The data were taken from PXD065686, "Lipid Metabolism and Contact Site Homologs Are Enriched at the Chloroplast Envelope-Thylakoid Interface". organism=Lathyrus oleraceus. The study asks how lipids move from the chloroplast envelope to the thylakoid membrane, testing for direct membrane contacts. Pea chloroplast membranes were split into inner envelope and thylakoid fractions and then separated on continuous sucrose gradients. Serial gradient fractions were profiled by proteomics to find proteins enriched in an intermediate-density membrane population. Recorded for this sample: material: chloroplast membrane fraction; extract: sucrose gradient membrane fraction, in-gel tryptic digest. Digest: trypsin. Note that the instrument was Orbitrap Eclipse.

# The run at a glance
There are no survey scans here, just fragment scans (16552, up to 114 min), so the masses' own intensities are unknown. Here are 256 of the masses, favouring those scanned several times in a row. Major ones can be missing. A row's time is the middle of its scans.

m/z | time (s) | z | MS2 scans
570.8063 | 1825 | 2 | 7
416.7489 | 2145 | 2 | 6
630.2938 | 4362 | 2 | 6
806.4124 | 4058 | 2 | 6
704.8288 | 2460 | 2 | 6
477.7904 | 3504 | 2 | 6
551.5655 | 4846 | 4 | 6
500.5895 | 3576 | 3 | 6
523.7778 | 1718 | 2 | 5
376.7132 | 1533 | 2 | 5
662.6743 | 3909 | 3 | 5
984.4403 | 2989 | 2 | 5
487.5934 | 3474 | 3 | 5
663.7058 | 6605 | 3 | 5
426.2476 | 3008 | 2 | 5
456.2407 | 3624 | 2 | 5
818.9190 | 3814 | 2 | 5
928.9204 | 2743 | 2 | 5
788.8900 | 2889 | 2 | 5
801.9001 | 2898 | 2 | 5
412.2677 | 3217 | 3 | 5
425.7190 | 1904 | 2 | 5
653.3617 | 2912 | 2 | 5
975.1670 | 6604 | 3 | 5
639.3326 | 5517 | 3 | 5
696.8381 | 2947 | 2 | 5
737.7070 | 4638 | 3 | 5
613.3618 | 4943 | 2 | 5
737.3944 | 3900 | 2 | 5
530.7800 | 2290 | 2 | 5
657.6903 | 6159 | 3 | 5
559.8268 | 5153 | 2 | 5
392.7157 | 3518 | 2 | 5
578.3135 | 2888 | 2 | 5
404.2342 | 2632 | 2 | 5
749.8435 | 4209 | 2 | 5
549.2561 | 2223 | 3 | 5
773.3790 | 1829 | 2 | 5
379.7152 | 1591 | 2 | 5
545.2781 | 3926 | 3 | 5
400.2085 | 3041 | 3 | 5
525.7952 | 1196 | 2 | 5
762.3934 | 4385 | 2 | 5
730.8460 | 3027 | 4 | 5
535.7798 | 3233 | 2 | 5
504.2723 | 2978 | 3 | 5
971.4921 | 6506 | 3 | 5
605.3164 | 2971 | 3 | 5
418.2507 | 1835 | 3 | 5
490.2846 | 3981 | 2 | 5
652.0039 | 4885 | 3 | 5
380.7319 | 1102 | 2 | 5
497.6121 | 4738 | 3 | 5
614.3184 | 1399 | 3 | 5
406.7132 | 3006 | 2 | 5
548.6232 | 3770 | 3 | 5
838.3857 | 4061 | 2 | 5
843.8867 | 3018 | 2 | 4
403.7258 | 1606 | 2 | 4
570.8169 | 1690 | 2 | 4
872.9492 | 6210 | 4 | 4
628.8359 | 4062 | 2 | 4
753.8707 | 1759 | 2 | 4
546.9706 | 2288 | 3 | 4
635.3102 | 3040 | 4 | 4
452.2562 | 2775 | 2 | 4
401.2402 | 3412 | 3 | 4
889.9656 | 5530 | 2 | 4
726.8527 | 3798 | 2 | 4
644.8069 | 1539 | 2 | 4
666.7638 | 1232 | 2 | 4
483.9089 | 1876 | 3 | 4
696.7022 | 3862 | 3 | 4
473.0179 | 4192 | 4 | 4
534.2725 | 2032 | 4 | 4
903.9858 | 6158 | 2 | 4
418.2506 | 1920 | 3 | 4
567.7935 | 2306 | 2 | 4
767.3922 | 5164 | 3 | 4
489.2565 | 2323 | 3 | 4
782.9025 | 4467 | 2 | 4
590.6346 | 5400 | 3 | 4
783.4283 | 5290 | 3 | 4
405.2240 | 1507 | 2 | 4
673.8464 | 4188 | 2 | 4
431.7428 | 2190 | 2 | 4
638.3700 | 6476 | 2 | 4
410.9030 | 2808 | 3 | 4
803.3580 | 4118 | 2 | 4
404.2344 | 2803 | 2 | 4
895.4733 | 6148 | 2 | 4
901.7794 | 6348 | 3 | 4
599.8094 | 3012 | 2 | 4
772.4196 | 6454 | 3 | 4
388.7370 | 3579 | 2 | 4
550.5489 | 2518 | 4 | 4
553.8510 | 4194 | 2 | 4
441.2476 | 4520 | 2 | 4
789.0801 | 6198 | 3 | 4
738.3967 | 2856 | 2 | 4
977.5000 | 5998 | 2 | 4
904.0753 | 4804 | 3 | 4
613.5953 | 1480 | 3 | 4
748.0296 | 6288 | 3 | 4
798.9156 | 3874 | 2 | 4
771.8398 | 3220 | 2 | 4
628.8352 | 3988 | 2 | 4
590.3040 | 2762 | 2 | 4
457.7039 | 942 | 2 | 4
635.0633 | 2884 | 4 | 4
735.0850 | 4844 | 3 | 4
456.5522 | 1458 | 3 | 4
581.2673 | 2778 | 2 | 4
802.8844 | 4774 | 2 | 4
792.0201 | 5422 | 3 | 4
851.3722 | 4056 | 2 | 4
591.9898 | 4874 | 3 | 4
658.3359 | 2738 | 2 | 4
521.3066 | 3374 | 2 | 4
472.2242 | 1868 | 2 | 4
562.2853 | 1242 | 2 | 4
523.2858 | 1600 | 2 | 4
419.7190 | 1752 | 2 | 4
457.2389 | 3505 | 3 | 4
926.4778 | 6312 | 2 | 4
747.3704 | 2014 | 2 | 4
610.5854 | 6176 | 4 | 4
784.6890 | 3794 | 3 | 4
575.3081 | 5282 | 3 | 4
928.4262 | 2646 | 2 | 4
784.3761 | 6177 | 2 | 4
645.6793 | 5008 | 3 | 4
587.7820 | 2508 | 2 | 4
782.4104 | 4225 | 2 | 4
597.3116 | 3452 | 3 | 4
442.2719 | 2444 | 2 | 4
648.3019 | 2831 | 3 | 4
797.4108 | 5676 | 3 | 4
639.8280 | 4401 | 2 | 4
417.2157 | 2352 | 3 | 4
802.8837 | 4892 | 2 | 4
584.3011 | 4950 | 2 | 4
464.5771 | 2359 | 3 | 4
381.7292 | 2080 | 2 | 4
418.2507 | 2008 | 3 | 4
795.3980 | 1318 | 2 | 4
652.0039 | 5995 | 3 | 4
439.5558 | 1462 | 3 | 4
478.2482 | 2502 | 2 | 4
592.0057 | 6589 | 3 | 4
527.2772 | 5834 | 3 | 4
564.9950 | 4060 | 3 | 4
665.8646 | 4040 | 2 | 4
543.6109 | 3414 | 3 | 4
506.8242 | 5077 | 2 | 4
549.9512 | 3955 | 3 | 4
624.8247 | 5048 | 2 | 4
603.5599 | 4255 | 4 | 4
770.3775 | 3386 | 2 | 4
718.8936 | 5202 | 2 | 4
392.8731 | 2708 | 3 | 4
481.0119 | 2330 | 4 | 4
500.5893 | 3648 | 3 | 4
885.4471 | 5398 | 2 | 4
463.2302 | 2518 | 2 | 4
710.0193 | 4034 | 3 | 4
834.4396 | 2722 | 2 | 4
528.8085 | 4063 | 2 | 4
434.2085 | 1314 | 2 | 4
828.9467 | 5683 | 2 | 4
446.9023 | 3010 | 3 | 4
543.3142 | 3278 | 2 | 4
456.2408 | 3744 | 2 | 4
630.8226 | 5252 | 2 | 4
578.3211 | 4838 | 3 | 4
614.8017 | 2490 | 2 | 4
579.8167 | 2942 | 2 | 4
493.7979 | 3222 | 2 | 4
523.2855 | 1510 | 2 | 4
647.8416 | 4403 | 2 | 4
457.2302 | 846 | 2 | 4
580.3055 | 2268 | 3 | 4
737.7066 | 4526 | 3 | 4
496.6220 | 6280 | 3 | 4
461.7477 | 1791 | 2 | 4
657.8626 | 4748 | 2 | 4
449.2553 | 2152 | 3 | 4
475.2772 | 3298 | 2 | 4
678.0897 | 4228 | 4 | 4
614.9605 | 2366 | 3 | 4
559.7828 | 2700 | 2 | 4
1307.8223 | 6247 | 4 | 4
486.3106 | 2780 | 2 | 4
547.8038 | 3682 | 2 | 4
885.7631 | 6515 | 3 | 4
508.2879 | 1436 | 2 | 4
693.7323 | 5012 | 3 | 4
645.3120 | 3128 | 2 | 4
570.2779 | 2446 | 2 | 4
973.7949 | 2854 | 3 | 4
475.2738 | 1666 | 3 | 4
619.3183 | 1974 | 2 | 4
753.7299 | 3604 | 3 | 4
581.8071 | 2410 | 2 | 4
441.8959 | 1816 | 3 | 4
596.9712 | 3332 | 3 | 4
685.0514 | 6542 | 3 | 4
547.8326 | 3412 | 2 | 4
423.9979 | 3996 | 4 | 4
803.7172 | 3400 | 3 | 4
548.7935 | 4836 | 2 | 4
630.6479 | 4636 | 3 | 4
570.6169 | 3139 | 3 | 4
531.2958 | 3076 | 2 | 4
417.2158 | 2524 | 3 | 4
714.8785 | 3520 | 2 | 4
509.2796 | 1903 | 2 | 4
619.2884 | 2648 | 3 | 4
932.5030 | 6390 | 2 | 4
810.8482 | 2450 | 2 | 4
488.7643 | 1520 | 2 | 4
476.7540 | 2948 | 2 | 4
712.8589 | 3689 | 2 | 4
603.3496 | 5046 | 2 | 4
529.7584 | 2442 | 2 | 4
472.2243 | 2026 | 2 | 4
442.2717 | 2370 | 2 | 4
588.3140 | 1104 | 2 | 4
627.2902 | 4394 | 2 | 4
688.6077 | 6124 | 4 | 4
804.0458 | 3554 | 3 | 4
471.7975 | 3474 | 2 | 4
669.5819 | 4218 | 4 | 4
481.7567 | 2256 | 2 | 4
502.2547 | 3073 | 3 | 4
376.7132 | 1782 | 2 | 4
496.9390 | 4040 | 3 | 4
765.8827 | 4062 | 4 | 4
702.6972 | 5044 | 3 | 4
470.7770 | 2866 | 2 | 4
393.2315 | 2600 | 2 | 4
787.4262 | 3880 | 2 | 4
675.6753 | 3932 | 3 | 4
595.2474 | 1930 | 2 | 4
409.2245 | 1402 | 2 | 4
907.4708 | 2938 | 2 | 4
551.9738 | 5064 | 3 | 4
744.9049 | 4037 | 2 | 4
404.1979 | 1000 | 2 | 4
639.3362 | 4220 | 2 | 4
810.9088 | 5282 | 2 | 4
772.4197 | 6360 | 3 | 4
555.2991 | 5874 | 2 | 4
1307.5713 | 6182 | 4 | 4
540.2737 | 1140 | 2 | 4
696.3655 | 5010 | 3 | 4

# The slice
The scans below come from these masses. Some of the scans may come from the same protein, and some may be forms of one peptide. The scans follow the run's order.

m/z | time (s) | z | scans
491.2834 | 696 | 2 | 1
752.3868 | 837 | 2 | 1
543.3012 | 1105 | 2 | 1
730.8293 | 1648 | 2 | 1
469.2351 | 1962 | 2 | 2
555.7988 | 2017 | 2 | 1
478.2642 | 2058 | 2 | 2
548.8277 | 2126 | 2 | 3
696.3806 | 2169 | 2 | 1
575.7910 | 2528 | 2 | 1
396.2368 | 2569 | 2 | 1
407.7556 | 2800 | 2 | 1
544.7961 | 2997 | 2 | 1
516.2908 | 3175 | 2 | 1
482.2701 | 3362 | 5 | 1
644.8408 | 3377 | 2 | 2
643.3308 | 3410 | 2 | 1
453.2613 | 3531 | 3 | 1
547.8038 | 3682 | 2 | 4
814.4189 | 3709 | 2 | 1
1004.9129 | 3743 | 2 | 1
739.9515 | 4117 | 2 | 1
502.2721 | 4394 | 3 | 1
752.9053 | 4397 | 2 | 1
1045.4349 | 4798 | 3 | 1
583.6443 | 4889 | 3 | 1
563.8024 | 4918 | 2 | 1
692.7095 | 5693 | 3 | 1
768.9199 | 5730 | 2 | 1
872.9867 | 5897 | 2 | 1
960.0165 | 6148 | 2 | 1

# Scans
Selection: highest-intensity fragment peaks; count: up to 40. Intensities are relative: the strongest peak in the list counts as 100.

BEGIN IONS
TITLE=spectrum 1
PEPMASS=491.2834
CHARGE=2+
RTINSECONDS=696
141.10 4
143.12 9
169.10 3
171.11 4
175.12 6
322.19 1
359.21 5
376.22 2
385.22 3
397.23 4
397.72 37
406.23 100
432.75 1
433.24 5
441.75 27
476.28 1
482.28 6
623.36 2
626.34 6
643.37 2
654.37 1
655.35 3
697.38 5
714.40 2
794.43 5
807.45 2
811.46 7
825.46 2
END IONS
Possible peptides:
#1 VAPAGARPSR (99%)
Protein: RNA-binding protein cp29b (KIW84_061957, A0A9D4W3X4)
Matched peaks: 141.10 int. AP-CO, 143.12 a2, 169.10 int. AP, 171.11 b2, 175.12 y1, 322.19 y6^2, 359.21 y3, 397.23 y8-H2O^2, 397.72 y8-NH3^2, 406.23 y8^2, 432.75 y9-H2O^2, 433.24 y9-NH3^2, 441.75 y9^2, 482.28 p-H2O^2, 623.36 b7, 626.34 y6-NH3, 643.37 y6, 697.38 y7-NH3, 714.40 y7, 794.43 y8-NH3, 807.45 b9, 811.46 y8

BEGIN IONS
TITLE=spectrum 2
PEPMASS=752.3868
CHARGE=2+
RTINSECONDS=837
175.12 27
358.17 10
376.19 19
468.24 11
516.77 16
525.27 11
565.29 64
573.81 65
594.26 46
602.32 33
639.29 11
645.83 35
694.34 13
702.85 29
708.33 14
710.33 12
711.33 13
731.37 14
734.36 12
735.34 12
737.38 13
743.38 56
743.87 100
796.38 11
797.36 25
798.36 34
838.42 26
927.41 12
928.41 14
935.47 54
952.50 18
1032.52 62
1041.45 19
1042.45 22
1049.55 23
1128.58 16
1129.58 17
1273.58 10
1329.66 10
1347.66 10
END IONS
Possible peptides:
#1 VNSGPPPPPRENSR (99%)
Protein: RNA-binding protein cp29b (KIW84_061957, A0A9D4W3X4)
Matched peaks: 175.12 y1, 358.17 b4, 376.19 y3, 468.24 y8-NH3^2, 516.77 y9-NH3^2, 525.27 y9^2, 565.29 y10-NH3^2, 573.81 y10^2, 602.32 y11^2, 645.83 y12^2, 694.34 y13-NH3^2, 702.85 y13^2, 743.38 p-H2O^2, 743.87 p-NH3^2, 838.42 y7-NH3, 935.47 y8-NH3, 952.50 y8, 1032.52 y9-NH3, 1049.55 y9, 1128.58 b11, 1129.58 y10-NH3, 1329.66 b13

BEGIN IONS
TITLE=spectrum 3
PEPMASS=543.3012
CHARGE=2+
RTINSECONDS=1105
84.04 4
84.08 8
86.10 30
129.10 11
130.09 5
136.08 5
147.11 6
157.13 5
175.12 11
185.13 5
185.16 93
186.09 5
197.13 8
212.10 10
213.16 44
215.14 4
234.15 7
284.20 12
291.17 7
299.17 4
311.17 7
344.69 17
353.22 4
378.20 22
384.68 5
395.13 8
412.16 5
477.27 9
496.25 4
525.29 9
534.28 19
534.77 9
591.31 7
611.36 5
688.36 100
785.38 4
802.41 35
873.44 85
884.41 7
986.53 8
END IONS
Possible peptides:
#1 VLANPNVSSGK (99%)
Protein: Uncharacterized protein (KIW84_040359, A0A9D4X7B5)
Matched peaks: 84.08 imm. K-NH3, 86.10 imm. L/I, 129.10 y1-H2O, 130.09 y1-NH3, 147.11 y1, 157.13 int. LA-CO, 185.13 int. LA, 185.16 a2, 186.09 int. AN, 212.10 int. NP, 213.16 b2, 284.20 b3, 291.17 y3, 299.17 int. LAN, 311.17 int. PNV, 344.69 y7^2, 378.20 y4, 477.27 y5, 591.31 y6, 688.36 y7, 785.38 y8-NH3, 802.41 y8, 873.44 y9, 986.53 y10

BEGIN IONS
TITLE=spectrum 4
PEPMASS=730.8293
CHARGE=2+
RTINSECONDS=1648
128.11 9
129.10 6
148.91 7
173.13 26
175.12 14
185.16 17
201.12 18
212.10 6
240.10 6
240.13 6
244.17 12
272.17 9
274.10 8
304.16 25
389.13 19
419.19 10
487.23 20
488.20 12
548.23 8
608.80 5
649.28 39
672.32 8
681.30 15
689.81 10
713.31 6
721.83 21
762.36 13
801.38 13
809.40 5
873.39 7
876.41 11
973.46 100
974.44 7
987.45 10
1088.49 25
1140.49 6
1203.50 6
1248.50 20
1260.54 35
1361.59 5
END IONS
Possible peptides:
#1 VTGDDPNLTEDER (99%)
Protein: Dual specificity protein phosphatase 4 (KIW84_064721, A0A9D5ABG6)
Matched peaks: 173.13 a2, 175.12 y1, 201.12 b2, 212.10 int. PN, 240.13 b3-H2O, 274.10 int. TGD, 304.16 y2, 389.13 int. TGDD, 419.19 y3, 487.23 y8^2, 488.20 b5, 548.23 y4, 649.28 y5, 681.30 y12^2, 721.83 p-H2O^2, 762.36 y6, 876.41 y7, 973.46 y8, 1088.49 y9, 1260.54 y11, 1361.59 y12

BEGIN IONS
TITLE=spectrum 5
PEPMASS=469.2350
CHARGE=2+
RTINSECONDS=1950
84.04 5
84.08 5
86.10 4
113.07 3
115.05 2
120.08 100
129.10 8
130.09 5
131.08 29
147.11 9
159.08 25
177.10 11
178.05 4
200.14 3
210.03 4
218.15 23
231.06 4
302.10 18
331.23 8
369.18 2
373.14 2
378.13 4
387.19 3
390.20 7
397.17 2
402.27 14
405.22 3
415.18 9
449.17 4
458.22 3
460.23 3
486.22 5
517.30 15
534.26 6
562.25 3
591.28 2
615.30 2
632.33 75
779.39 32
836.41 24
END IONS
Possible peptides:
#1 TGFN[Deamidated]DAIAK (99%)
Protein: Triose phosphate/phosphate translocator, chloroplastic (P21727)
Matched peaks: 84.08 imm. K-NH3, 86.10 imm. L/I, 120.08 imm. F, 129.10 y1-H2O, 130.09 y1-NH3, 131.08 a2, 147.11 y1, 159.08 b2, 200.14 y2-H2O, 218.15 y2, 231.06 int. N[Deamidated]D, 302.10 int. N[Deamidated]DA, 331.23 y3, 378.13 int. FN[Deamidated]D, 390.20 y7^2, 402.27 y4, 415.18 int. N[Deamidated]DAI, 449.17 int. FN[Deamidated]DA, 460.23 p-H2O^2, 517.30 y5, 615.30 y6-NH3, 632.33 y6, 779.39 y7, 836.41 y8

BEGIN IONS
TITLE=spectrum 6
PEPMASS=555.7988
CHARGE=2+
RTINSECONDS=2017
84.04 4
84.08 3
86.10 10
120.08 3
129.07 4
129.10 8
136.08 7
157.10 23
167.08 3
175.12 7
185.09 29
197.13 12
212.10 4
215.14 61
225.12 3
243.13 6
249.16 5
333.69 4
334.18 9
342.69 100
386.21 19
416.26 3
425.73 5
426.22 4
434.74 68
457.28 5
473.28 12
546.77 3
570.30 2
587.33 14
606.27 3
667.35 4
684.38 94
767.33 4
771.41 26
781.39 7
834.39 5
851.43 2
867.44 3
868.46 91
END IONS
Possible peptides:
#1 EIPSPNGGAIR (99%)
Protein: Protease Do-like 5 (KIW84_015113, A0A9D5BPN0)
Matched peaks: 84.04 imm. E-H2O, 86.10 imm. L/I, 129.07 int. GA, 157.10 int. PS-CO, 167.08 int. PS-H2O, 175.12 y1, 185.09 int. PS, 212.10 int. PN, 215.14 a2, 225.12 b2-H2O, 243.13 b2, 334.18 y7-NH3^2, 342.69 y7^2, 386.21 y8^2, 416.26 y4, 425.73 y9-H2O^2, 426.22 y9-NH3^2, 434.74 y9^2, 473.28 y5, 570.30 y6-NH3, 587.33 y6, 667.35 y7-NH3, 684.38 y7, 771.41 y8, 851.43 y9-NH3, 868.46 y9

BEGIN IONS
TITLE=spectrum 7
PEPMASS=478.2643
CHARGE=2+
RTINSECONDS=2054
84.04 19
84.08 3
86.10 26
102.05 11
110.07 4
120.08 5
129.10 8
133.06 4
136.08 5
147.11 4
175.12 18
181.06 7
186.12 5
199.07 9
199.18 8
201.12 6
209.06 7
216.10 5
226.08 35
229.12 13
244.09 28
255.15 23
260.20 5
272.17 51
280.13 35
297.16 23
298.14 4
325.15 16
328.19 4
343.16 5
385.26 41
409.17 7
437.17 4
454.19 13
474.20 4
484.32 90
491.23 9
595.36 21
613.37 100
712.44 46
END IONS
Possible peptides:
#1 ENVEVIPR (99%)
Protein: Uncharacterized protein (KIW84_064008, A0A9D4WBJ9)
Matched peaks: 84.04 imm. E-H2O, 86.10 imm. L/I, 102.05 a1, 175.12 y1, 201.12 int. VE-CO, 216.10 a2, 226.08 b2-H2O, 229.12 int. VE, 244.09 b2, 255.15 y2-NH3, 272.17 y2, 325.15 b3-H2O, 328.19 int. VEV, 343.16 b3, 385.26 y3, 454.19 b4-H2O, 484.32 y4, 595.36 y5-H2O, 613.37 y5, 712.44 y6

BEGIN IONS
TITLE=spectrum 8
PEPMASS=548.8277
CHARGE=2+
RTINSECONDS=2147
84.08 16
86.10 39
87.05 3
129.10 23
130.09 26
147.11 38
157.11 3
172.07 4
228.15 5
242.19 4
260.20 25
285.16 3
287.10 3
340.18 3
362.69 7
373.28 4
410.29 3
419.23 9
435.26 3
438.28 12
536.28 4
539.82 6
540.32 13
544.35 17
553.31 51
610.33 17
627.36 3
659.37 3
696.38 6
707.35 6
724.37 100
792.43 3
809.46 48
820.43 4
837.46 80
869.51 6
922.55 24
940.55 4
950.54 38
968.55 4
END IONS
Possible peptides:
#1 RAPIDGNLLK (99%)
Protein: Triose phosphate/phosphate translocator, chloroplastic (P21727)
Matched peaks: 84.08 imm. K-NH3, 86.10 imm. L/I, 87.05 imm. N, 129.10 y1-H2O, 130.09 y1-NH3, 147.11 y1, 172.07 int. GN, 228.15 b2, 242.19 y2-H2O, 260.20 y2, 285.16 int. GNL, 287.10 int. DGN, 362.69 b7^2, 373.28 y3, 410.29 a4, 419.23 b8^2, 435.26 y8^2, 438.28 b4, 536.28 b5-NH3, 539.82 p-H2O^2, 540.32 p-NH3^2, 544.35 y5, 553.31 b5, 610.33 b6, 659.37 y6, 696.38 a7, 707.35 b7-NH3, 724.37 b7, 809.46 a8, 820.43 b8-NH3, 837.46 b8, 869.51 y8, 922.55 a9, 940.55 y9, 950.54 b9

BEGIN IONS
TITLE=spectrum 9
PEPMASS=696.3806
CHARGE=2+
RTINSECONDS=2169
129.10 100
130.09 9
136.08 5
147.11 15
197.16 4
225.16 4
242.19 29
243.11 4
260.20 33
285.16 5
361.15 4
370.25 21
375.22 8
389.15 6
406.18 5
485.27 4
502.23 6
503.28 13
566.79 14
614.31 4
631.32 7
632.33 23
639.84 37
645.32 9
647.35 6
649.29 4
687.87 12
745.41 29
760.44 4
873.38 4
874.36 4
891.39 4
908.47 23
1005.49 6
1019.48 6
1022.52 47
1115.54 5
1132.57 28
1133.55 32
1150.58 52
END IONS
Possible peptides:
#1 LKQNYLEQDLK (99%)
Protein: Photosynthetic NDH subunit of lumenal location 2 (KIW84_023471, A0A9D4YFL2)
Matched peaks: 129.10 y1-H2O, 130.09 y1-NH3, 136.08 imm. Y, 147.11 y1, 225.16 b2-NH3, 242.19 b2, 243.11 int. QN, 260.20 y2, 370.25 b3, 375.22 y3, 406.18 int. QNY, 485.27 y4-H2O, 503.28 y4, 566.79 b9^2, 614.31 y5-H2O, 631.32 y10-NH3^2, 632.33 y5, 639.84 y10^2, 647.35 b5, 687.87 p-NH3^2, 745.41 y6, 760.44 b6, 908.47 y7, 1005.49 y8-NH3, 1022.52 y8, 1115.54 b9-NH3, 1132.57 b9, 1133.55 y9-NH3, 1150.58 y9

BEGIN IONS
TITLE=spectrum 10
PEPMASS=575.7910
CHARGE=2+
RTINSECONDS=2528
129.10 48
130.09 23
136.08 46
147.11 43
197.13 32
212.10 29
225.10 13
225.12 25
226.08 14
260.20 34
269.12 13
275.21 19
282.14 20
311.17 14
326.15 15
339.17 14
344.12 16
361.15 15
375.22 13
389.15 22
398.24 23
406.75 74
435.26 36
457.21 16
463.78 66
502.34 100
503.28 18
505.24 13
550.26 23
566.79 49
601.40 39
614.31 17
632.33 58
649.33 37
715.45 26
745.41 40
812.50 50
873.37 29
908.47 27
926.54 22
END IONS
Against scan 9, the neutral mass is about 241.18 Da lighter. Recurring here: scan 9's y1, y2, y3, y4, y5, y6 and y7.
Possible peptides:
#1 QNYLEQDLK (99%)
Protein: Photosynthetic NDH subunit of lumenal location 2 (KIW84_023471, A0A9D4YFL2)
Matched peaks: 129.10 y1-H2O, 130.09 y1-NH3, 136.08 imm. Y, 147.11 y1, 225.10 b2-H2O, 226.08 b2-NH3, 260.20 y2, 375.22 y3, 389.15 b3-NH3, 503.28 y4, 566.79 p-H2O^2, 614.31 y5-H2O, 632.33 y5, 745.41 y6, 873.37 b7-H2O, 908.47 y7

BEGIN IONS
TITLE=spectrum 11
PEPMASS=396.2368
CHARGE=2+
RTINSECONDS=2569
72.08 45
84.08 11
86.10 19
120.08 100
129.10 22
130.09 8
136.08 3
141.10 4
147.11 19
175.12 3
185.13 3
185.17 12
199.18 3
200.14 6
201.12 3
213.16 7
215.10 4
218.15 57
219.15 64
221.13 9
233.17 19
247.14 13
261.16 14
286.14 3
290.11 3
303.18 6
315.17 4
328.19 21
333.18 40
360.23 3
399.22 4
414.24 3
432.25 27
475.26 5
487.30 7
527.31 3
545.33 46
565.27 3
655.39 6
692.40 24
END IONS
Possible peptides:
#1 VFLVDAK (99%)
Protein: Protease Do-like 5 (KIW84_015113, A0A9D5BPN0)
Matched peaks: 72.08 imm. V, 84.08 imm. K-NH3, 86.10 imm. L/I, 120.08 imm. F, 129.10 y1-H2O, 130.09 y1-NH3, 147.11 y1, 185.17 int. LV-CO, 200.14 y2-H2O, 201.12 y2-NH3, 213.16 int. LV, 215.10 int. VD, 218.15 y2, 219.15 a2, 233.17 int. FL-CO, 247.14 b2, 261.16 int. FL, 286.14 int. VDA, 315.17 y3-H2O, 328.19 int. LVD, 333.18 y3, 360.23 b3, 399.22 int. LVDA, 414.24 y4-H2O, 432.25 y4, 475.26 int. FLVD, 545.33 y5, 692.40 y6

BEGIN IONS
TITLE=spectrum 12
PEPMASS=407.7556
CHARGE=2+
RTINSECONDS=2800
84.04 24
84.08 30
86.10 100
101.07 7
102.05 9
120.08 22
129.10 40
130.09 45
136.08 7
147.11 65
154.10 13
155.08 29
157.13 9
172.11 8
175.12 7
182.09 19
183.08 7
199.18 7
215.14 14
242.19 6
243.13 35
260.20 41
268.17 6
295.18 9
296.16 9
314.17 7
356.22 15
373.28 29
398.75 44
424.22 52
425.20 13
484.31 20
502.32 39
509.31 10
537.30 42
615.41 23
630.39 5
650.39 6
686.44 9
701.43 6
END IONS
Possible peptides:
#1 QALELLK (99%)
Protein: Uncharacterized protein (KIW84_064008, A0A9D4WBJ9)
Matched peaks: 84.04 imm. E-H2O, 84.08 imm. K-NH3, 86.10 imm. L/I, 101.07 a1, 102.05 imm. E, 129.10 y1-H2O, 130.09 y1-NH3, 147.11 y1, 172.11 a2, 182.09 b2-H2O, 183.08 b2-NH3, 215.14 int. LE-CO, 242.19 y2-H2O, 243.13 int. LE, 260.20 y2, 295.18 b3-H2O, 296.16 b3-NH3, 314.17 int. ALE, 356.22 int. LEL, 373.28 y3, 398.75 p-H2O^2, 424.22 b4-H2O, 425.20 b4-NH3, 484.31 y4-H2O, 502.32 y4, 537.30 b5-H2O, 615.41 y5, 650.39 b6-H2O, 686.44 y6

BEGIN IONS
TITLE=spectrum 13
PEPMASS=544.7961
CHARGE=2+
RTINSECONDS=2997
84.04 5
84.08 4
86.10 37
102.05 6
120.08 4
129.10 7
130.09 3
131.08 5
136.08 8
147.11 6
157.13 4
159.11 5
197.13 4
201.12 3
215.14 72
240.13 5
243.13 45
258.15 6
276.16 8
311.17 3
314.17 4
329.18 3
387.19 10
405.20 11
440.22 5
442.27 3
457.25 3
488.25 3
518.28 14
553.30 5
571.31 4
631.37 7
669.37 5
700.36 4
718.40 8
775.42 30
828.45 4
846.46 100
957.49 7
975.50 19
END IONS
Possible peptides:
#1 LEAGSLLEEK (99%)
Protein: Uncharacterized protein (KIW84_064008, A0A9D4WBJ9)
Matched peaks: 84.04 imm. E-H2O, 84.08 imm. K-NH3, 86.10 imm. L/I, 102.05 imm. E, 129.10 y1-H2O, 130.09 y1-NH3, 147.11 y1, 201.12 int. SL, 215.14 a2, 243.13 b2, 258.15 y2-H2O, 276.16 y2, 314.17 b3, 329.18 int. AGSL, 387.19 y3-H2O, 405.20 y3, 440.22 b5-H2O, 488.25 y9^2, 518.28 y4, 553.30 b6-H2O, 571.31 b6, 631.37 y5, 718.40 y6, 775.42 y7, 828.45 y8-H2O, 846.46 y8, 957.49 y9-H2O, 975.50 y9

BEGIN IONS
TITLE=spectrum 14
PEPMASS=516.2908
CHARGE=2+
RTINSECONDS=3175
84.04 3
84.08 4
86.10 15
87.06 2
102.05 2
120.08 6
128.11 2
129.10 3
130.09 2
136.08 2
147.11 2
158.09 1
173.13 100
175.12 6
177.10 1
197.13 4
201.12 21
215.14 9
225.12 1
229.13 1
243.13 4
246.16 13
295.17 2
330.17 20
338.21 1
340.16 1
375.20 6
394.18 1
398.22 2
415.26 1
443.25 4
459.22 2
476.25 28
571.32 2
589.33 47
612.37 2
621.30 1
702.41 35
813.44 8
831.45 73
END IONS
Possible peptides:
#1 SIEILTEAR (99%)
Protein: Uncharacterized protein (KIW84_064008, A0A9D4WBJ9)
Matched peaks: 84.04 imm. E-H2O, 86.10 imm. L/I, 102.05 imm. E, 158.09 y1-NH3, 173.13 a2, 175.12 y1, 197.13 int. LT-H2O, 201.12 b2, 215.14 int. LT, 225.12 int. IE-H2O, 229.13 y2-NH3, 243.13 int. IE, 246.16 y2, 295.17 y5^2, 330.17 b3, 375.20 y3, 415.26 a4, 443.25 b4, 459.22 y4-NH3, 476.25 y4, 571.32 y5-H2O, 589.33 y5, 702.41 y6, 813.44 y7-H2O, 831.45 y7

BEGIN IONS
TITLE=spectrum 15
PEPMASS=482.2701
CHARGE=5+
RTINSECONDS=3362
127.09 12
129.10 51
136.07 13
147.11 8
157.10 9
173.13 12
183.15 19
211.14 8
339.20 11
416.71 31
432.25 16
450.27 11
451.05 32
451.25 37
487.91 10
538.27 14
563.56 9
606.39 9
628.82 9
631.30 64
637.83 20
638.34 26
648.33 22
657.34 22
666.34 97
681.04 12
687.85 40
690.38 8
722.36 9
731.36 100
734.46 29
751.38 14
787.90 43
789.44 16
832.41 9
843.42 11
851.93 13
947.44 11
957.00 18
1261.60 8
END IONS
Possible peptides:
#1 VGPLKPLQISLGEKDDREPSTK (99%)
Protein: Uncharacterized protein (KIW84_070139, A0A9D4ZU21)
Matched peaks: 129.10 a2, 147.11 y1, 157.10 b2, 183.15 int. PL-CO, 211.14 int. PL, 339.20 int. PLQ, 416.71 y7^2, 432.25 y4, 451.05 y20^5, 451.25 y20^5 13C, 487.91 y13^3, 538.27 y9^2, 631.30 y11^2, 638.34 y17^3, 681.04 y18^3, 687.85 y12^2, 722.36 y13-H2O^2, 731.36 y13^2, 787.90 y14^2, 832.41 y7, 843.42 y15-NH3^2, 851.93 y15^2, 947.44 y8, 957.00 y17^2, 1261.60 y11

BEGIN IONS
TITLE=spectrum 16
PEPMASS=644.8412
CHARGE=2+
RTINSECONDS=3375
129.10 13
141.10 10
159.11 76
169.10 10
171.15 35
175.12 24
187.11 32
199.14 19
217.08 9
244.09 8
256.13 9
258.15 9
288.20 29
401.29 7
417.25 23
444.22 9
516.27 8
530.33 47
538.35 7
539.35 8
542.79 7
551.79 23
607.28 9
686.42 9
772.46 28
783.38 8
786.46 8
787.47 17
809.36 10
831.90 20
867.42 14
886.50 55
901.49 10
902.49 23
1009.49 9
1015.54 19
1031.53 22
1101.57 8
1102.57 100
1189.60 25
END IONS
Possible peptides:
#1 VSSENEIIELR (99%)
Protein: Uncharacterized protein (KIW84_064008, A0A9D4WBJ9)
Matched peaks: 159.11 a2, 169.10 b2-H2O, 175.12 y1, 187.11 b2, 217.08 int. SE, 244.09 int. EN, 256.13 b3-H2O, 288.20 y2, 417.25 y3, 530.33 y4, 542.79 y9-H2O^2, 551.79 y9^2, 772.46 y6, 886.50 y7, 1015.54 y8, 1102.57 y9, 1189.60 y10
Likely co-fragmented peptide: SVAEDTFHIIR, 2+, precursor 644.34. Ions: 258.15 b3, 401.29 y3, 538.35 y4, 786.46 y6, 901.49 y7, 1101.57 y9

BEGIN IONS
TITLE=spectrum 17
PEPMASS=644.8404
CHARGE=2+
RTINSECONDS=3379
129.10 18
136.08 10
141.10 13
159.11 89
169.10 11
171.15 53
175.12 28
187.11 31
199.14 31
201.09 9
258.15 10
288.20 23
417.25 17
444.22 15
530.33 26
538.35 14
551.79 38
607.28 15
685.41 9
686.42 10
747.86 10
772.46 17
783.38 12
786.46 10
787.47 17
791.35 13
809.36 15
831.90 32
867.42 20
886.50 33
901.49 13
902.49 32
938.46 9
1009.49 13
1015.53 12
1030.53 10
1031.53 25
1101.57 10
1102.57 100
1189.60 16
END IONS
Same precursor as scan 16 and at about the same time. The peaks in common include that scan's y3, y4, y6, y7, y8, y9, y9^2 and y10.
Possible peptides:
#1 VSSENEIIELR (99%)
Protein: Uncharacterized protein (KIW84_064008, A0A9D4WBJ9)
Matched peaks: 159.11 a2, 169.10 b2-H2O, 175.12 y1, 187.11 b2, 288.20 y2, 417.25 y3, 530.33 y4, 551.79 y9^2, 772.46 y6, 886.50 y7, 1015.53 y8, 1102.57 y9, 1189.60 y10
Likely co-fragmented peptide: SVAEDTFHIIR, 2+, precursor 644.34. Ions: 258.15 b3, 538.35 y4, 685.41 y5, 786.46 y6, 901.49 y7, 1030.53 y8, 1101.57 y9

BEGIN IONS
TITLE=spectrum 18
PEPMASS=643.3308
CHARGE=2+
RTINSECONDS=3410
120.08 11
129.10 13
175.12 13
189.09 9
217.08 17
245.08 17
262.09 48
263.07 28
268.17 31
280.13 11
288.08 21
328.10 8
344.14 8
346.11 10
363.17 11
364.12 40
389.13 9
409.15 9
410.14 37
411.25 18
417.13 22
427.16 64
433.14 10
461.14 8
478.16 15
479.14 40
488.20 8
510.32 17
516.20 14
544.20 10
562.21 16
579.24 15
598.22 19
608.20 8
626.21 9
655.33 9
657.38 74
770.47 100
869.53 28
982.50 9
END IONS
Possible peptides:
#1 GDDEVIFVHVR (99%)
Protein: Plastid-lipid-associated protein 12 (KIW84_066462, A0A9D5A8M4)
Matched peaks: 120.08 imm. F, 175.12 y1, 288.08 b3, 344.14 int. DEV, 389.13 a4, 411.25 y3, 417.13 b4, 488.20 a5, 510.32 y4, 516.20 b5, 657.38 y5, 770.47 y6, 869.53 y7

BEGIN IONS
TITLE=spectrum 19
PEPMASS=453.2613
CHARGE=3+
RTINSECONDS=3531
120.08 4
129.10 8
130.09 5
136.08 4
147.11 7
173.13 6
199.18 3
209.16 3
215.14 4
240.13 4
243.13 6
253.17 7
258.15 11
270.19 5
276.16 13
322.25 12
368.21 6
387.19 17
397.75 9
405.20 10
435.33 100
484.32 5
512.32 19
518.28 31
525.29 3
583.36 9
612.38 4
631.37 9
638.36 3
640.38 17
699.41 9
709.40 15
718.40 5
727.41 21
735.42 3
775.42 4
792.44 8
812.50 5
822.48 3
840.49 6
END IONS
Compared with scan 13, this peptide measures about 269.18 Da heavier. Shared peaks include that scan's y1, y2, y3, y4, y5, y6 and y7. Moved by the same mass: that scan's b2 to 512.32 (b4 here), b3 to 583.36 (b5 here), b6 to 840.49 (b8 here).
Possible peptides:
#1 IRLEAGSLLEEK (99%)
Protein: Uncharacterized protein (KIW84_064008, A0A9D4WBJ9)
Matched peaks: 129.10 y1-H2O, 130.09 y1-NH3, 147.11 y1, 215.14 int. LE-CO, 243.13 int. LE, 253.17 b2-NH3, 258.15 y2-H2O, 270.19 b2, 276.16 y2, 387.19 y3-H2O, 405.20 y3, 484.32 a4, 512.32 b4, 518.28 y4, 583.36 b5, 612.38 a6, 631.37 y5, 640.38 b6, 699.41 a7, 709.40 b7-H2O, 718.40 y6, 727.41 b7, 775.42 y7, 812.50 a8, 822.48 b8-H2O, 840.49 b8

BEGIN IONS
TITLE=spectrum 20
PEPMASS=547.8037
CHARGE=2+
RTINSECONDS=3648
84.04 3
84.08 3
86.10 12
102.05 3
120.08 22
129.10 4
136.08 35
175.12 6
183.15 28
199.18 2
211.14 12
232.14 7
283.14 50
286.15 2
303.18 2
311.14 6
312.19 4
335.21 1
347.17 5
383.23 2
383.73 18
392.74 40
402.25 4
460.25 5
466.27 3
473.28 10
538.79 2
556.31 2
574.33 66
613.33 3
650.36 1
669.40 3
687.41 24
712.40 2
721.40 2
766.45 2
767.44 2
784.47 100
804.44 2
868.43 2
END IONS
Possible peptides:
#1 YFPLTAVQR (99%)
Protein: Uncharacterized protein (KIW84_070139, A0A9D4ZU21)
Matched peaks: 84.04 imm. Q-NH3, 86.10 imm. L/I, 120.08 imm. F, 136.08 imm. Y, 175.12 y1, 183.15 int. PL-CO, 211.14 int. PL, 283.14 a2, 286.15 y2-NH3, 303.18 y2, 311.14 b2, 312.19 int. PLT, 335.21 y6-H2O^2, 383.23 int. PLTA, 383.73 y7-H2O^2, 392.74 y7^2, 402.25 y3, 466.27 y8^2, 473.28 y4, 574.33 y5, 669.40 y6-H2O, 687.41 y6, 766.45 y7-H2O, 767.44 y7-NH3, 784.47 y7

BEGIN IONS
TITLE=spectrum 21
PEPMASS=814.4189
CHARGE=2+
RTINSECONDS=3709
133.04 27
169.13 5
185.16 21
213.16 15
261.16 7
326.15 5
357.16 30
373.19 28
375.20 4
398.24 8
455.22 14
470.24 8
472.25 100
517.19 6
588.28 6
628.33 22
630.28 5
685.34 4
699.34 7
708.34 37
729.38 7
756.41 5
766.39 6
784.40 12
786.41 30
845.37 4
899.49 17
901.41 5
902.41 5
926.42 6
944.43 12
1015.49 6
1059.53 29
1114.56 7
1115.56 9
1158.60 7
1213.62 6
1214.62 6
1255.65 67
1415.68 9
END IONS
Possible peptides:
#1 LVC[Carbamidomethyl]PVC[Carbamidomethyl]LGTGVPNNK (99%)
Protein: Proteasome subunit alpha type-2 (KIW84_066451, A0A9D5ADU8)
Matched peaks: 133.04 imm. C(cam), 185.16 a2, 213.16 b2, 261.16 y2, 326.15 int. PNN, 357.16 int. VC[Carbamidomethyl]P, 373.19 b3, 375.20 y3, 455.22 y4-NH3, 470.24 b4, 472.25 y4, 517.19 int. C[Carbamidomethyl]PVC[Carbamidomethyl], 699.34 y13-H2O^2, 708.34 y13^2, 729.38 y7, 786.41 y8, 899.49 y9, 1059.53 y10, 1158.60 y11, 1255.65 y12, 1415.68 y13

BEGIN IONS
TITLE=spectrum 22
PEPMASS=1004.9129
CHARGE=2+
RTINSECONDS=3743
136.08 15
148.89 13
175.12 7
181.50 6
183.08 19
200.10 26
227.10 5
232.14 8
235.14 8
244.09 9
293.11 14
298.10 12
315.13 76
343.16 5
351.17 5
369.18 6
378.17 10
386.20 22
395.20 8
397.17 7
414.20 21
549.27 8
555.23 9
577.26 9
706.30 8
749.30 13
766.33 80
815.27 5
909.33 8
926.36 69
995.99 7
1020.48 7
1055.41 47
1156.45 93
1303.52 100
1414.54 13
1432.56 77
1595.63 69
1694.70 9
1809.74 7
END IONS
Possible peptides:
#1 AQDVYEFTEC[Carbamidomethyl]PNC[Carbamidomethyl]YGR (99%)
Protein: Proteasome subunit alpha type-2 (KIW84_066451, A0A9D5ADU8)
Matched peaks: 136.08 imm. Y, 175.12 y1, 183.08 b2-NH3, 200.10 b2, 232.14 y2, 244.09 int. QD, 293.11 int. YE, 298.10 b3-NH3, 315.13 b3, 343.16 int. QDV, 378.17 int. DVY, 386.20 a4, 395.20 y3, 397.17 b4-NH3, 414.20 b4, 549.27 a5, 555.23 y4, 577.26 b5, 706.30 b6, 749.30 y6-NH3, 766.33 y6, 909.33 y7-NH3, 926.36 y7, 1055.41 y8, 1156.45 y9, 1303.52 y10, 1414.54 y11-H2O, 1432.56 y11, 1595.63 y12, 1694.70 y13, 1809.74 y14

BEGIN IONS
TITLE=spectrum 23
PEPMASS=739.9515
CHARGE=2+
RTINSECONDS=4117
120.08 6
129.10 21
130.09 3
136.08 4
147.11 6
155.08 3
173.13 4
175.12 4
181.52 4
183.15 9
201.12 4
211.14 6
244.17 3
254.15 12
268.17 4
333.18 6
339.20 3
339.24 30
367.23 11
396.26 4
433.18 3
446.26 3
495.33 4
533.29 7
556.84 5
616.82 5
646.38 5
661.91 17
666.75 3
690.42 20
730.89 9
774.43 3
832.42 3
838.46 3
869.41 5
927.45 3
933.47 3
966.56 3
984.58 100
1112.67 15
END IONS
Possible peptides:
#1 VGPLKPLQISLGEK (99%)
Protein: Uncharacterized protein (KIW84_070139, A0A9D4ZU21)
Matched peaks: 129.10 a2, 130.09 y1-NH3, 147.11 y1, 155.08 int. GP, 173.13 int. IS-CO, 183.15 int. PL-CO, 201.12 int. IS, 211.14 int. PL, 254.15 b3, 268.17 int. GPL, 333.18 y3, 339.20 int. PLQ, 339.24 a4, 367.23 b4, 396.26 int. GPLK, 446.26 y4, 495.33 b5, 533.29 y5, 556.84 y10^2, 646.38 y6, 661.91 y12^2, 690.42 y13^2, 774.43 y7, 966.56 y9-H2O, 984.58 y9, 1112.67 y10

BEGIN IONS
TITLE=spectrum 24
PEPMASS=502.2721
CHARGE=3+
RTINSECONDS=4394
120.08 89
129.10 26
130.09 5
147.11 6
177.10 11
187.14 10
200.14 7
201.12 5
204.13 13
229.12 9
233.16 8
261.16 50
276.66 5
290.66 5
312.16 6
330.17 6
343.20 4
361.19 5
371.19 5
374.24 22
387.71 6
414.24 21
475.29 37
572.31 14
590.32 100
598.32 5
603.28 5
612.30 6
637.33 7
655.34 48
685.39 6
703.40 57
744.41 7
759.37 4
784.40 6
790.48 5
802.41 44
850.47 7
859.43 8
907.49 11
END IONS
Possible peptides:
#1 AKVDPSGFLDTLGGK (99%)
Protein: Uncharacterized protein (KIW84_070139, A0A9D4ZU21)
Matched peaks: 120.08 imm. F, 129.10 y1-H2O, 130.09 y1-NH3, 147.11 y1, 200.14 b2, 201.12 int. LD-CO, 204.13 y2, 229.12 int. LD, 261.16 y3, 290.66 b6-H2O^2, 312.16 int. VDP, 330.17 int. LDT, 343.20 y7-H2O^2, 374.24 y4, 414.24 b4, 475.29 y5, 572.31 y6-H2O, 590.32 y6, 598.32 b6, 637.33 b7-H2O, 655.34 b7, 685.39 y7-H2O, 703.40 y7, 784.40 b8-H2O, 802.41 b8, 850.47 y8, 907.49 y9

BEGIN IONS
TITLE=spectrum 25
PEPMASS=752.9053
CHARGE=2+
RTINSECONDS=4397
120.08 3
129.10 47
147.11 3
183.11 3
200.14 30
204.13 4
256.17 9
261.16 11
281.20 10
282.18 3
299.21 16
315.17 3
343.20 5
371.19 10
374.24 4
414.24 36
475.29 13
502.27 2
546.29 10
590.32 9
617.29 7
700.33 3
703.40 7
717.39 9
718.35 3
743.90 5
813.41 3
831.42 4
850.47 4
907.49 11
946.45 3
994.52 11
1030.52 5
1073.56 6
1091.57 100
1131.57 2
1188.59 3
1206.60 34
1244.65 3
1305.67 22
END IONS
The same neutral mass as scan 24, in a different charge state and at about the same time. Recurring here: that scan's y2, y3, y4, y5, y6, y7, y8 and y9.
Possible peptides:
#1 AKVDPSGFLDTLGGK (99%)
Protein: Uncharacterized protein (KIW84_070139, A0A9D4ZU21)
Matched peaks: 120.08 imm. F, 129.10 y1-H2O, 147.11 y1, 183.11 b2-NH3, 200.14 b2, 204.13 y2, 261.16 y3, 281.20 b3-H2O, 282.18 b3-NH3, 299.21 b3, 343.20 y7-H2O^2, 374.24 y4, 414.24 b4, 475.29 y5, 502.27 int. PSGFL, 546.29 y11^2, 590.32 y6, 617.29 int. PSGFLD, 703.40 y7, 717.39 y14^2, 743.90 p-H2O^2, 850.47 y8, 907.49 y9, 994.52 y10, 1030.52 b10, 1073.56 y11-H2O, 1091.57 y11, 1131.57 b11, 1188.59 y12-H2O, 1206.60 y12, 1244.65 b12, 1305.67 y13

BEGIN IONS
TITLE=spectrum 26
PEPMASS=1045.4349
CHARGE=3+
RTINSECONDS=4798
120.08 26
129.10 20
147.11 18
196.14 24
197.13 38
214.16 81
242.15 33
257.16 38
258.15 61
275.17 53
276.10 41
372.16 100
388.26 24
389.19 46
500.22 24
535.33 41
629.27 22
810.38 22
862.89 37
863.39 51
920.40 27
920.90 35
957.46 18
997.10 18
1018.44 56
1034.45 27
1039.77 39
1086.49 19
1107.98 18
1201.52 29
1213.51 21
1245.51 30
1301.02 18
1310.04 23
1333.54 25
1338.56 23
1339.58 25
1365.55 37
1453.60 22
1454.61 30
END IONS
Possible peptides:
#1 QIM[Oxidation]QEC[Carbamidomethyl]DM[Oxidation]NLDGTIDHDEFC[Carbamidomethyl]DFIQK (99%)
Protein: EF-hand domain-containing protein (KIW84_046221, A0A9D4XQE1)
Matched peaks: 120.08 imm. F, 129.10 y1-H2O, 147.11 y1, 214.16 a2, 242.15 b2, 257.16 y2-H2O, 258.15 y2-NH3, 275.17 y2, 276.10 int. M[Oxidation]Q, 372.16 b3-NH3, 388.26 y3, 389.19 b3, 500.22 b4-NH3, 535.33 y4, 629.27 b5-NH3, 810.38 y6, 862.89 y14^2, 863.39 y14^2 13C, 920.40 y15^2, 920.90 y15^2 13C, 957.46 y7, 1039.77 p-NH3^3, 1086.49 y8, 1201.52 y9, 1301.02 y21-NH3^2, 1453.60 y11, 1454.61 y11 13C

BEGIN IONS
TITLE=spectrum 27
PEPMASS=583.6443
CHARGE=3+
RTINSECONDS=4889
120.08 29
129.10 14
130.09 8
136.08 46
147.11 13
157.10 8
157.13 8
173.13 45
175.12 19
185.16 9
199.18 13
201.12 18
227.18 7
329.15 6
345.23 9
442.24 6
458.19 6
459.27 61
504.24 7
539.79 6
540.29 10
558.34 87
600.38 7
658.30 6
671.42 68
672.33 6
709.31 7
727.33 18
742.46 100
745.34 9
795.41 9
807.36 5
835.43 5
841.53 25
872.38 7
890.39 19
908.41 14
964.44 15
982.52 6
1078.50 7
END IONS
Possible peptides:
#1 TVAQEESYVALVNAVR (99%)
Protein: Uncharacterized protein (KIW84_065625, A0A9D4WG32)
Matched peaks: 136.08 imm. Y, 173.13 a2, 175.12 y1, 201.12 b2, 329.15 int. AQE, 345.23 y3, 442.24 y4-NH3, 458.19 int. AQEE, 459.27 y4, 558.34 y5, 658.30 b6, 671.42 y6, 727.33 b7-H2O, 742.46 y7, 745.34 b7, 841.53 y8, 890.39 b8-H2O, 908.41 b8, 1078.50 b10

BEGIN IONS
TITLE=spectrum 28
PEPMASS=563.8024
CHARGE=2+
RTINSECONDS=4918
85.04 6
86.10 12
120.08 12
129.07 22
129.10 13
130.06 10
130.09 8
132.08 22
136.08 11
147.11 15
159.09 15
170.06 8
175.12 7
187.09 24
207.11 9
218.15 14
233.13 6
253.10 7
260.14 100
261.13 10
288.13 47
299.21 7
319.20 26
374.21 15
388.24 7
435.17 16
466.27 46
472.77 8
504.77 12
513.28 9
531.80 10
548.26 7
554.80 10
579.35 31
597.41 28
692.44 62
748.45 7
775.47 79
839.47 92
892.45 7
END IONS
Possible peptides:
#1 TWM[Oxidation]LIFTAK (99%)
Protein: Uncharacterized protein (KIW84_070139, A0A9D4ZU21)
Matched peaks: 86.10 imm. L/I, 120.08 imm. F, 129.10 y1-H2O, 130.09 y1-NH3, 147.11 y1, 159.09 imm. W, 218.15 y2, 233.13 int. M[Oxidation]L-CO, 260.14 a2, 261.13 int. M[Oxidation]L, 288.13 b2, 319.20 y3, 374.21 int. M[Oxidation]LI, 435.17 b3, 466.27 y4, 504.77 y8-NH3^2, 513.28 y8^2, 531.80 p-CH4SO^2, 548.26 b4, 579.35 y5, 692.44 y6, 775.47 y7-CH4SO, 839.47 y7

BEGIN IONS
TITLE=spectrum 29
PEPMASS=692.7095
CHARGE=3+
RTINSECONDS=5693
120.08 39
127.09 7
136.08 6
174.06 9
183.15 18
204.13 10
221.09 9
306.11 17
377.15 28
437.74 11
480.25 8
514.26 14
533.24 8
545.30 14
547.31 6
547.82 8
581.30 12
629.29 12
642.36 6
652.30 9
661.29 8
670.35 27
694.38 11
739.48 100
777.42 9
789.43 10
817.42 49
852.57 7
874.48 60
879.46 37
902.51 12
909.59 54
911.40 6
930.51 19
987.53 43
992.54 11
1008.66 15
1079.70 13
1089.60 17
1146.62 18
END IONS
Possible peptides:
#1 RIEN[Deamidated]GVFLGPIGQLTFEGK (95%)
Protein: Uncharacterized protein (KIW84_070139, A0A9D4ZU21)
Matched peaks: 120.08 imm. F, 127.09 b2-NH3^2, 204.13 y2, 480.25 y4, 514.26 b4, 545.30 y10^2, 581.30 y5, 642.36 a6, 670.35 b6, 694.38 y6, 789.43 a7, 817.42 b7, 879.46 y8, 902.51 a8, 930.51 b8, 987.53 b9, 992.54 y9, 1089.60 y10, 1146.62 y11

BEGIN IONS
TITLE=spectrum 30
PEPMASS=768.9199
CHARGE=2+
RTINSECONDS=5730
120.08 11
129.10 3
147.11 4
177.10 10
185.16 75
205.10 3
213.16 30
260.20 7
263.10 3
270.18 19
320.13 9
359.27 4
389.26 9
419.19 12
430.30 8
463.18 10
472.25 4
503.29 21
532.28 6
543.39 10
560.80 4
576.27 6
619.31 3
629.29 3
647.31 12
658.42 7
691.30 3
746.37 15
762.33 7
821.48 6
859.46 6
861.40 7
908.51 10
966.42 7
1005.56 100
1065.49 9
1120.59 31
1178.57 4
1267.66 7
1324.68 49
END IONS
Possible peptides:
#1 IVGFDPSYDLAVLK (99%)
Protein: Protease Do-like 5 (KIW84_015113, A0A9D5BPN0)
Matched peaks: 120.08 imm. F, 129.10 y1-H2O, 147.11 y1, 177.10 int. GF-CO, 185.16 a2, 205.10 int. GF, 213.16 b2, 260.20 y2, 263.10 int. FD, 270.18 b3, 320.13 int. GFD, 359.27 y3, 419.19 int. VGFD, 430.30 y4, 463.18 int. DPSY, 503.29 y9^2, 532.28 b5, 543.39 y5, 560.80 y10^2, 576.27 int. PSYDL, 647.31 int. PSYDLA, 658.42 y6, 821.48 y7, 908.51 y8, 1005.56 y9, 1120.59 y10, 1178.57 b11, 1267.66 y11, 1324.68 y12

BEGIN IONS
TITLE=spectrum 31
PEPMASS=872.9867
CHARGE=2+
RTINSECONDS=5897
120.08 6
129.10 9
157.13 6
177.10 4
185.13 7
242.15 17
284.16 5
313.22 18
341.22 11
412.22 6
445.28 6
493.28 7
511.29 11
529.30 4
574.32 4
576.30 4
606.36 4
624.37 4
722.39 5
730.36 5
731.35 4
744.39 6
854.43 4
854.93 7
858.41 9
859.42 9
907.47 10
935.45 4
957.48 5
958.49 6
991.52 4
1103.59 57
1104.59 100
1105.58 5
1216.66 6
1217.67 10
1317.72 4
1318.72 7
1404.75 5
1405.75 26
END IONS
Possible peptides:
#1 LAGVSTIPVWFEAGAVK (99%)
Protein: Chlorophyll a-b binding protein, chloroplastic (KIW84_051475, A0A9D5AG01)
Matched peaks: 120.08 imm. F, 129.10 y1-H2O, 157.13 a2, 185.13 b2, 242.15 b3, 313.22 a4, 341.22 b4, 445.28 y5, 511.29 b6-H2O, 529.30 b6, 574.32 y6, 624.37 b7-H2O, 730.36 int. PVWFEA, 907.47 y8, 1103.59 y10, 1216.66 y11, 1317.72 y12, 1404.75 y13

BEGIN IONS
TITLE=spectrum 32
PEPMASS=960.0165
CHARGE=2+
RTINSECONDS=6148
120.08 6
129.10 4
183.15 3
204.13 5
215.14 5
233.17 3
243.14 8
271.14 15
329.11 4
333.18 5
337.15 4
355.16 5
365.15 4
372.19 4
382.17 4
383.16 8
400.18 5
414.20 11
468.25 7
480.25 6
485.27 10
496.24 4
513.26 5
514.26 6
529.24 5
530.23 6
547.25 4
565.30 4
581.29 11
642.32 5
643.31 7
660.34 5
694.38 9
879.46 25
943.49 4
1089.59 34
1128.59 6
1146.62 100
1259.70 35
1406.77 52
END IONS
Against scan 29, the neutral mass is about 157.09 Da lighter. Recurring here: scan 29's y2, y4, y5, y6, y8, y10 and y11. Moved by the same mass: scan 29's b6 to 513.26 (b5 here), b7 to 660.34 (b6 here).
Possible peptides:
#1 IENGVFLGPIGQLTFEGK (99%)
Protein: Uncharacterized protein (KIW84_070139, A0A9D4ZU21)
Matched peaks: 120.08 imm. F, 129.10 y1-H2O, 204.13 y2, 215.14 a2, 243.14 b2, 271.14 int. NGV, 333.18 y3, 400.18 int. ENGV, 414.20 b4, 480.25 y4, 485.27 a5, 496.24 b5-NH3, 513.26 b5, 565.30 y11-NH3^2, 581.29 y5, 642.32 b6-H2O, 643.31 b6-NH3, 660.34 b6, 694.38 y6, 879.46 y8, 1089.59 y10, 1128.59 y11-H2O, 1146.62 y11, 1259.70 y12, 1406.77 y13

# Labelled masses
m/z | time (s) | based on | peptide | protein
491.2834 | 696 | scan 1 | VAPAGARPSR | RNA-binding protein cp29b (A0A9D4W3X4)
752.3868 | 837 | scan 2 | VNSGPPPPPRENSR | RNA-binding protein cp29b (A0A9D4W3X4)
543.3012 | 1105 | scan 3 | VLANPNVSSGK | Uncharacterized protein (A0A9D4X7B5)
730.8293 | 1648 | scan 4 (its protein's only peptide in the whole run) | VTGDDPNLTEDER | Dual specificity protein phosphatase 4 (A0A9D5ABG6) (rests on one peptide)
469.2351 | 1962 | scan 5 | TGFN[Deamidated]DAIAK | Triose phosphate/phosphate translocator, chloroplastic (P21727)
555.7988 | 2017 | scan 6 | EIPSPNGGAIR | Protease Do-like 5 (A0A9D5BPN0)
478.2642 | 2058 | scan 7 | ENVEVIPR | Uncharacterized protein (A0A9D4WBJ9)
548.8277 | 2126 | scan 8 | RAPIDGNLLK | Triose phosphate/phosphate translocator, chloroplastic (P21727)
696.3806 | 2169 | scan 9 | LKQNYLEQDLK | Photosynthetic NDH subunit of lumenal location 2 (A0A9D4YFL2)
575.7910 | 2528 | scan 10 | QNYLEQDLK | Photosynthetic NDH subunit of lumenal location 2 (A0A9D4YFL2)
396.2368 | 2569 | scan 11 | VFLVDAK | Protease Do-like 5 (A0A9D5BPN0)
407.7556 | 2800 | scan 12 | QALELLK | Uncharacterized protein (A0A9D4WBJ9)
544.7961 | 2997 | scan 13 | LEAGSLLEEK | Uncharacterized protein (A0A9D4WBJ9)
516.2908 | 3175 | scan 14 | SIEILTEAR | Uncharacterized protein (A0A9D4WBJ9)
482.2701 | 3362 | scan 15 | VGPLKPLQISLGEKDDREPSTK | Uncharacterized protein (A0A9D4ZU21)
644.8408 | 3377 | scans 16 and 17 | VSSENEIIELR | Uncharacterized protein (A0A9D4WBJ9)
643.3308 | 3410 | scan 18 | GDDEVIFVHVR | Plastid-lipid-associated protein 12 (A0A9D5A8M4)
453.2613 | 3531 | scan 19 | IRLEAGSLLEEK | Uncharacterized protein (A0A9D4WBJ9)
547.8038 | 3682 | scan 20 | YFPLTAVQR | Uncharacterized protein (A0A9D4ZU21)
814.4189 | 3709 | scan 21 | LVC[Carbamidomethyl]PVC[Carbamidomethyl]LGTGVPNNK | Proteasome subunit alpha type-2 (A0A9D5ADU8)
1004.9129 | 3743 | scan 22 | AQDVYEFTEC[Carbamidomethyl]PNC[Carbamidomethyl]YGR | Proteasome subunit alpha type-2 (A0A9D5ADU8)
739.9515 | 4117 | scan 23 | VGPLKPLQISLGEK | Uncharacterized protein (A0A9D4ZU21)
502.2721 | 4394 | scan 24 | AKVDPSGFLDTLGGK | Uncharacterized protein (A0A9D4ZU21)
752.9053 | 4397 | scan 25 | AKVDPSGFLDTLGGK | Uncharacterized protein (A0A9D4ZU21)
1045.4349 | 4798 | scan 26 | QIM[Oxidation]QEC[Carbamidomethyl]DM[Oxidation]NLDGTIDHDEFC[Carbamidomethyl]DFIQK | EF-hand domain-containing protein (A0A9D4XQE1)
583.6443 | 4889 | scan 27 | TVAQEESYVALVNAVR | Uncharacterized protein (A0A9D4WG32)
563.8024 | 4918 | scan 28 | TWM[Oxidation]LIFTAK | Uncharacterized protein (A0A9D4ZU21)
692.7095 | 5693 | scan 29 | RIEN[Deamidated]GVFLGPIGQLTFEGK | Uncharacterized protein (A0A9D4ZU21)
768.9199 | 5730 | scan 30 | IVGFDPSYDLAVLK | Protease Do-like 5 (A0A9D5BPN0)
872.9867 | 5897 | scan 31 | LAGVSTIPVWFEAGAVK | Chlorophyll a-b binding protein, chloroplastic (A0A9D5AG01)
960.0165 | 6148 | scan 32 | IENGVFLGPIGQLTFEGK | Uncharacterized protein (A0A9D4ZU21)

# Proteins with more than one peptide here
- Scans 1 and 2: 2 peptides of RNA-binding protein cp29b (KIW84_061957, A0A9D4W3X4). These scans cover residues 156-169 and 274-283 of its 339 residues.
- Scans 5 and 8: 2 peptides of Triose phosphate/phosphate translocator, chloroplastic (P21727). These scans cover residues 154-163 and 300-308 of its 402 residues.
- Scans 6, 11 and 30: 3 peptides of Protease Do-like 5 (KIW84_015113, A0A9D5BPN0). These scans cover residues 152-158, 168-181 and 230-240 of its 311 residues.
- Scans 7, 12, 13, 14, 16, 17 and 19: 6 peptides of Uncharacterized protein (KIW84_064008, A0A9D4WBJ9). These scans cover residues 138-149, 267-275, 311-321, 585-591 and 601-608 of its 686 residues.
- Scans 9 and 10: 2 peptides of Photosynthetic NDH subunit of lumenal location 2 (KIW84_023471, A0A9D4YFL2). These scans cover residues 141-151 of its 210 residues.
- Scans 15, 20, 23, 24, 25, 28, 29 and 32: 7 peptides of Uncharacterized protein (KIW84_070139, A0A9D4ZU21). These scans cover residues 110-124, 130-138, 146-154, 161-179 and 198-219 of its 253 residues.
- Scans 21 and 22: 2 peptides of Proteasome subunit alpha type-2 (KIW84_066451, A0A9D5ADU8). These scans cover residues 114-129 and 132-146 of its 170 residues.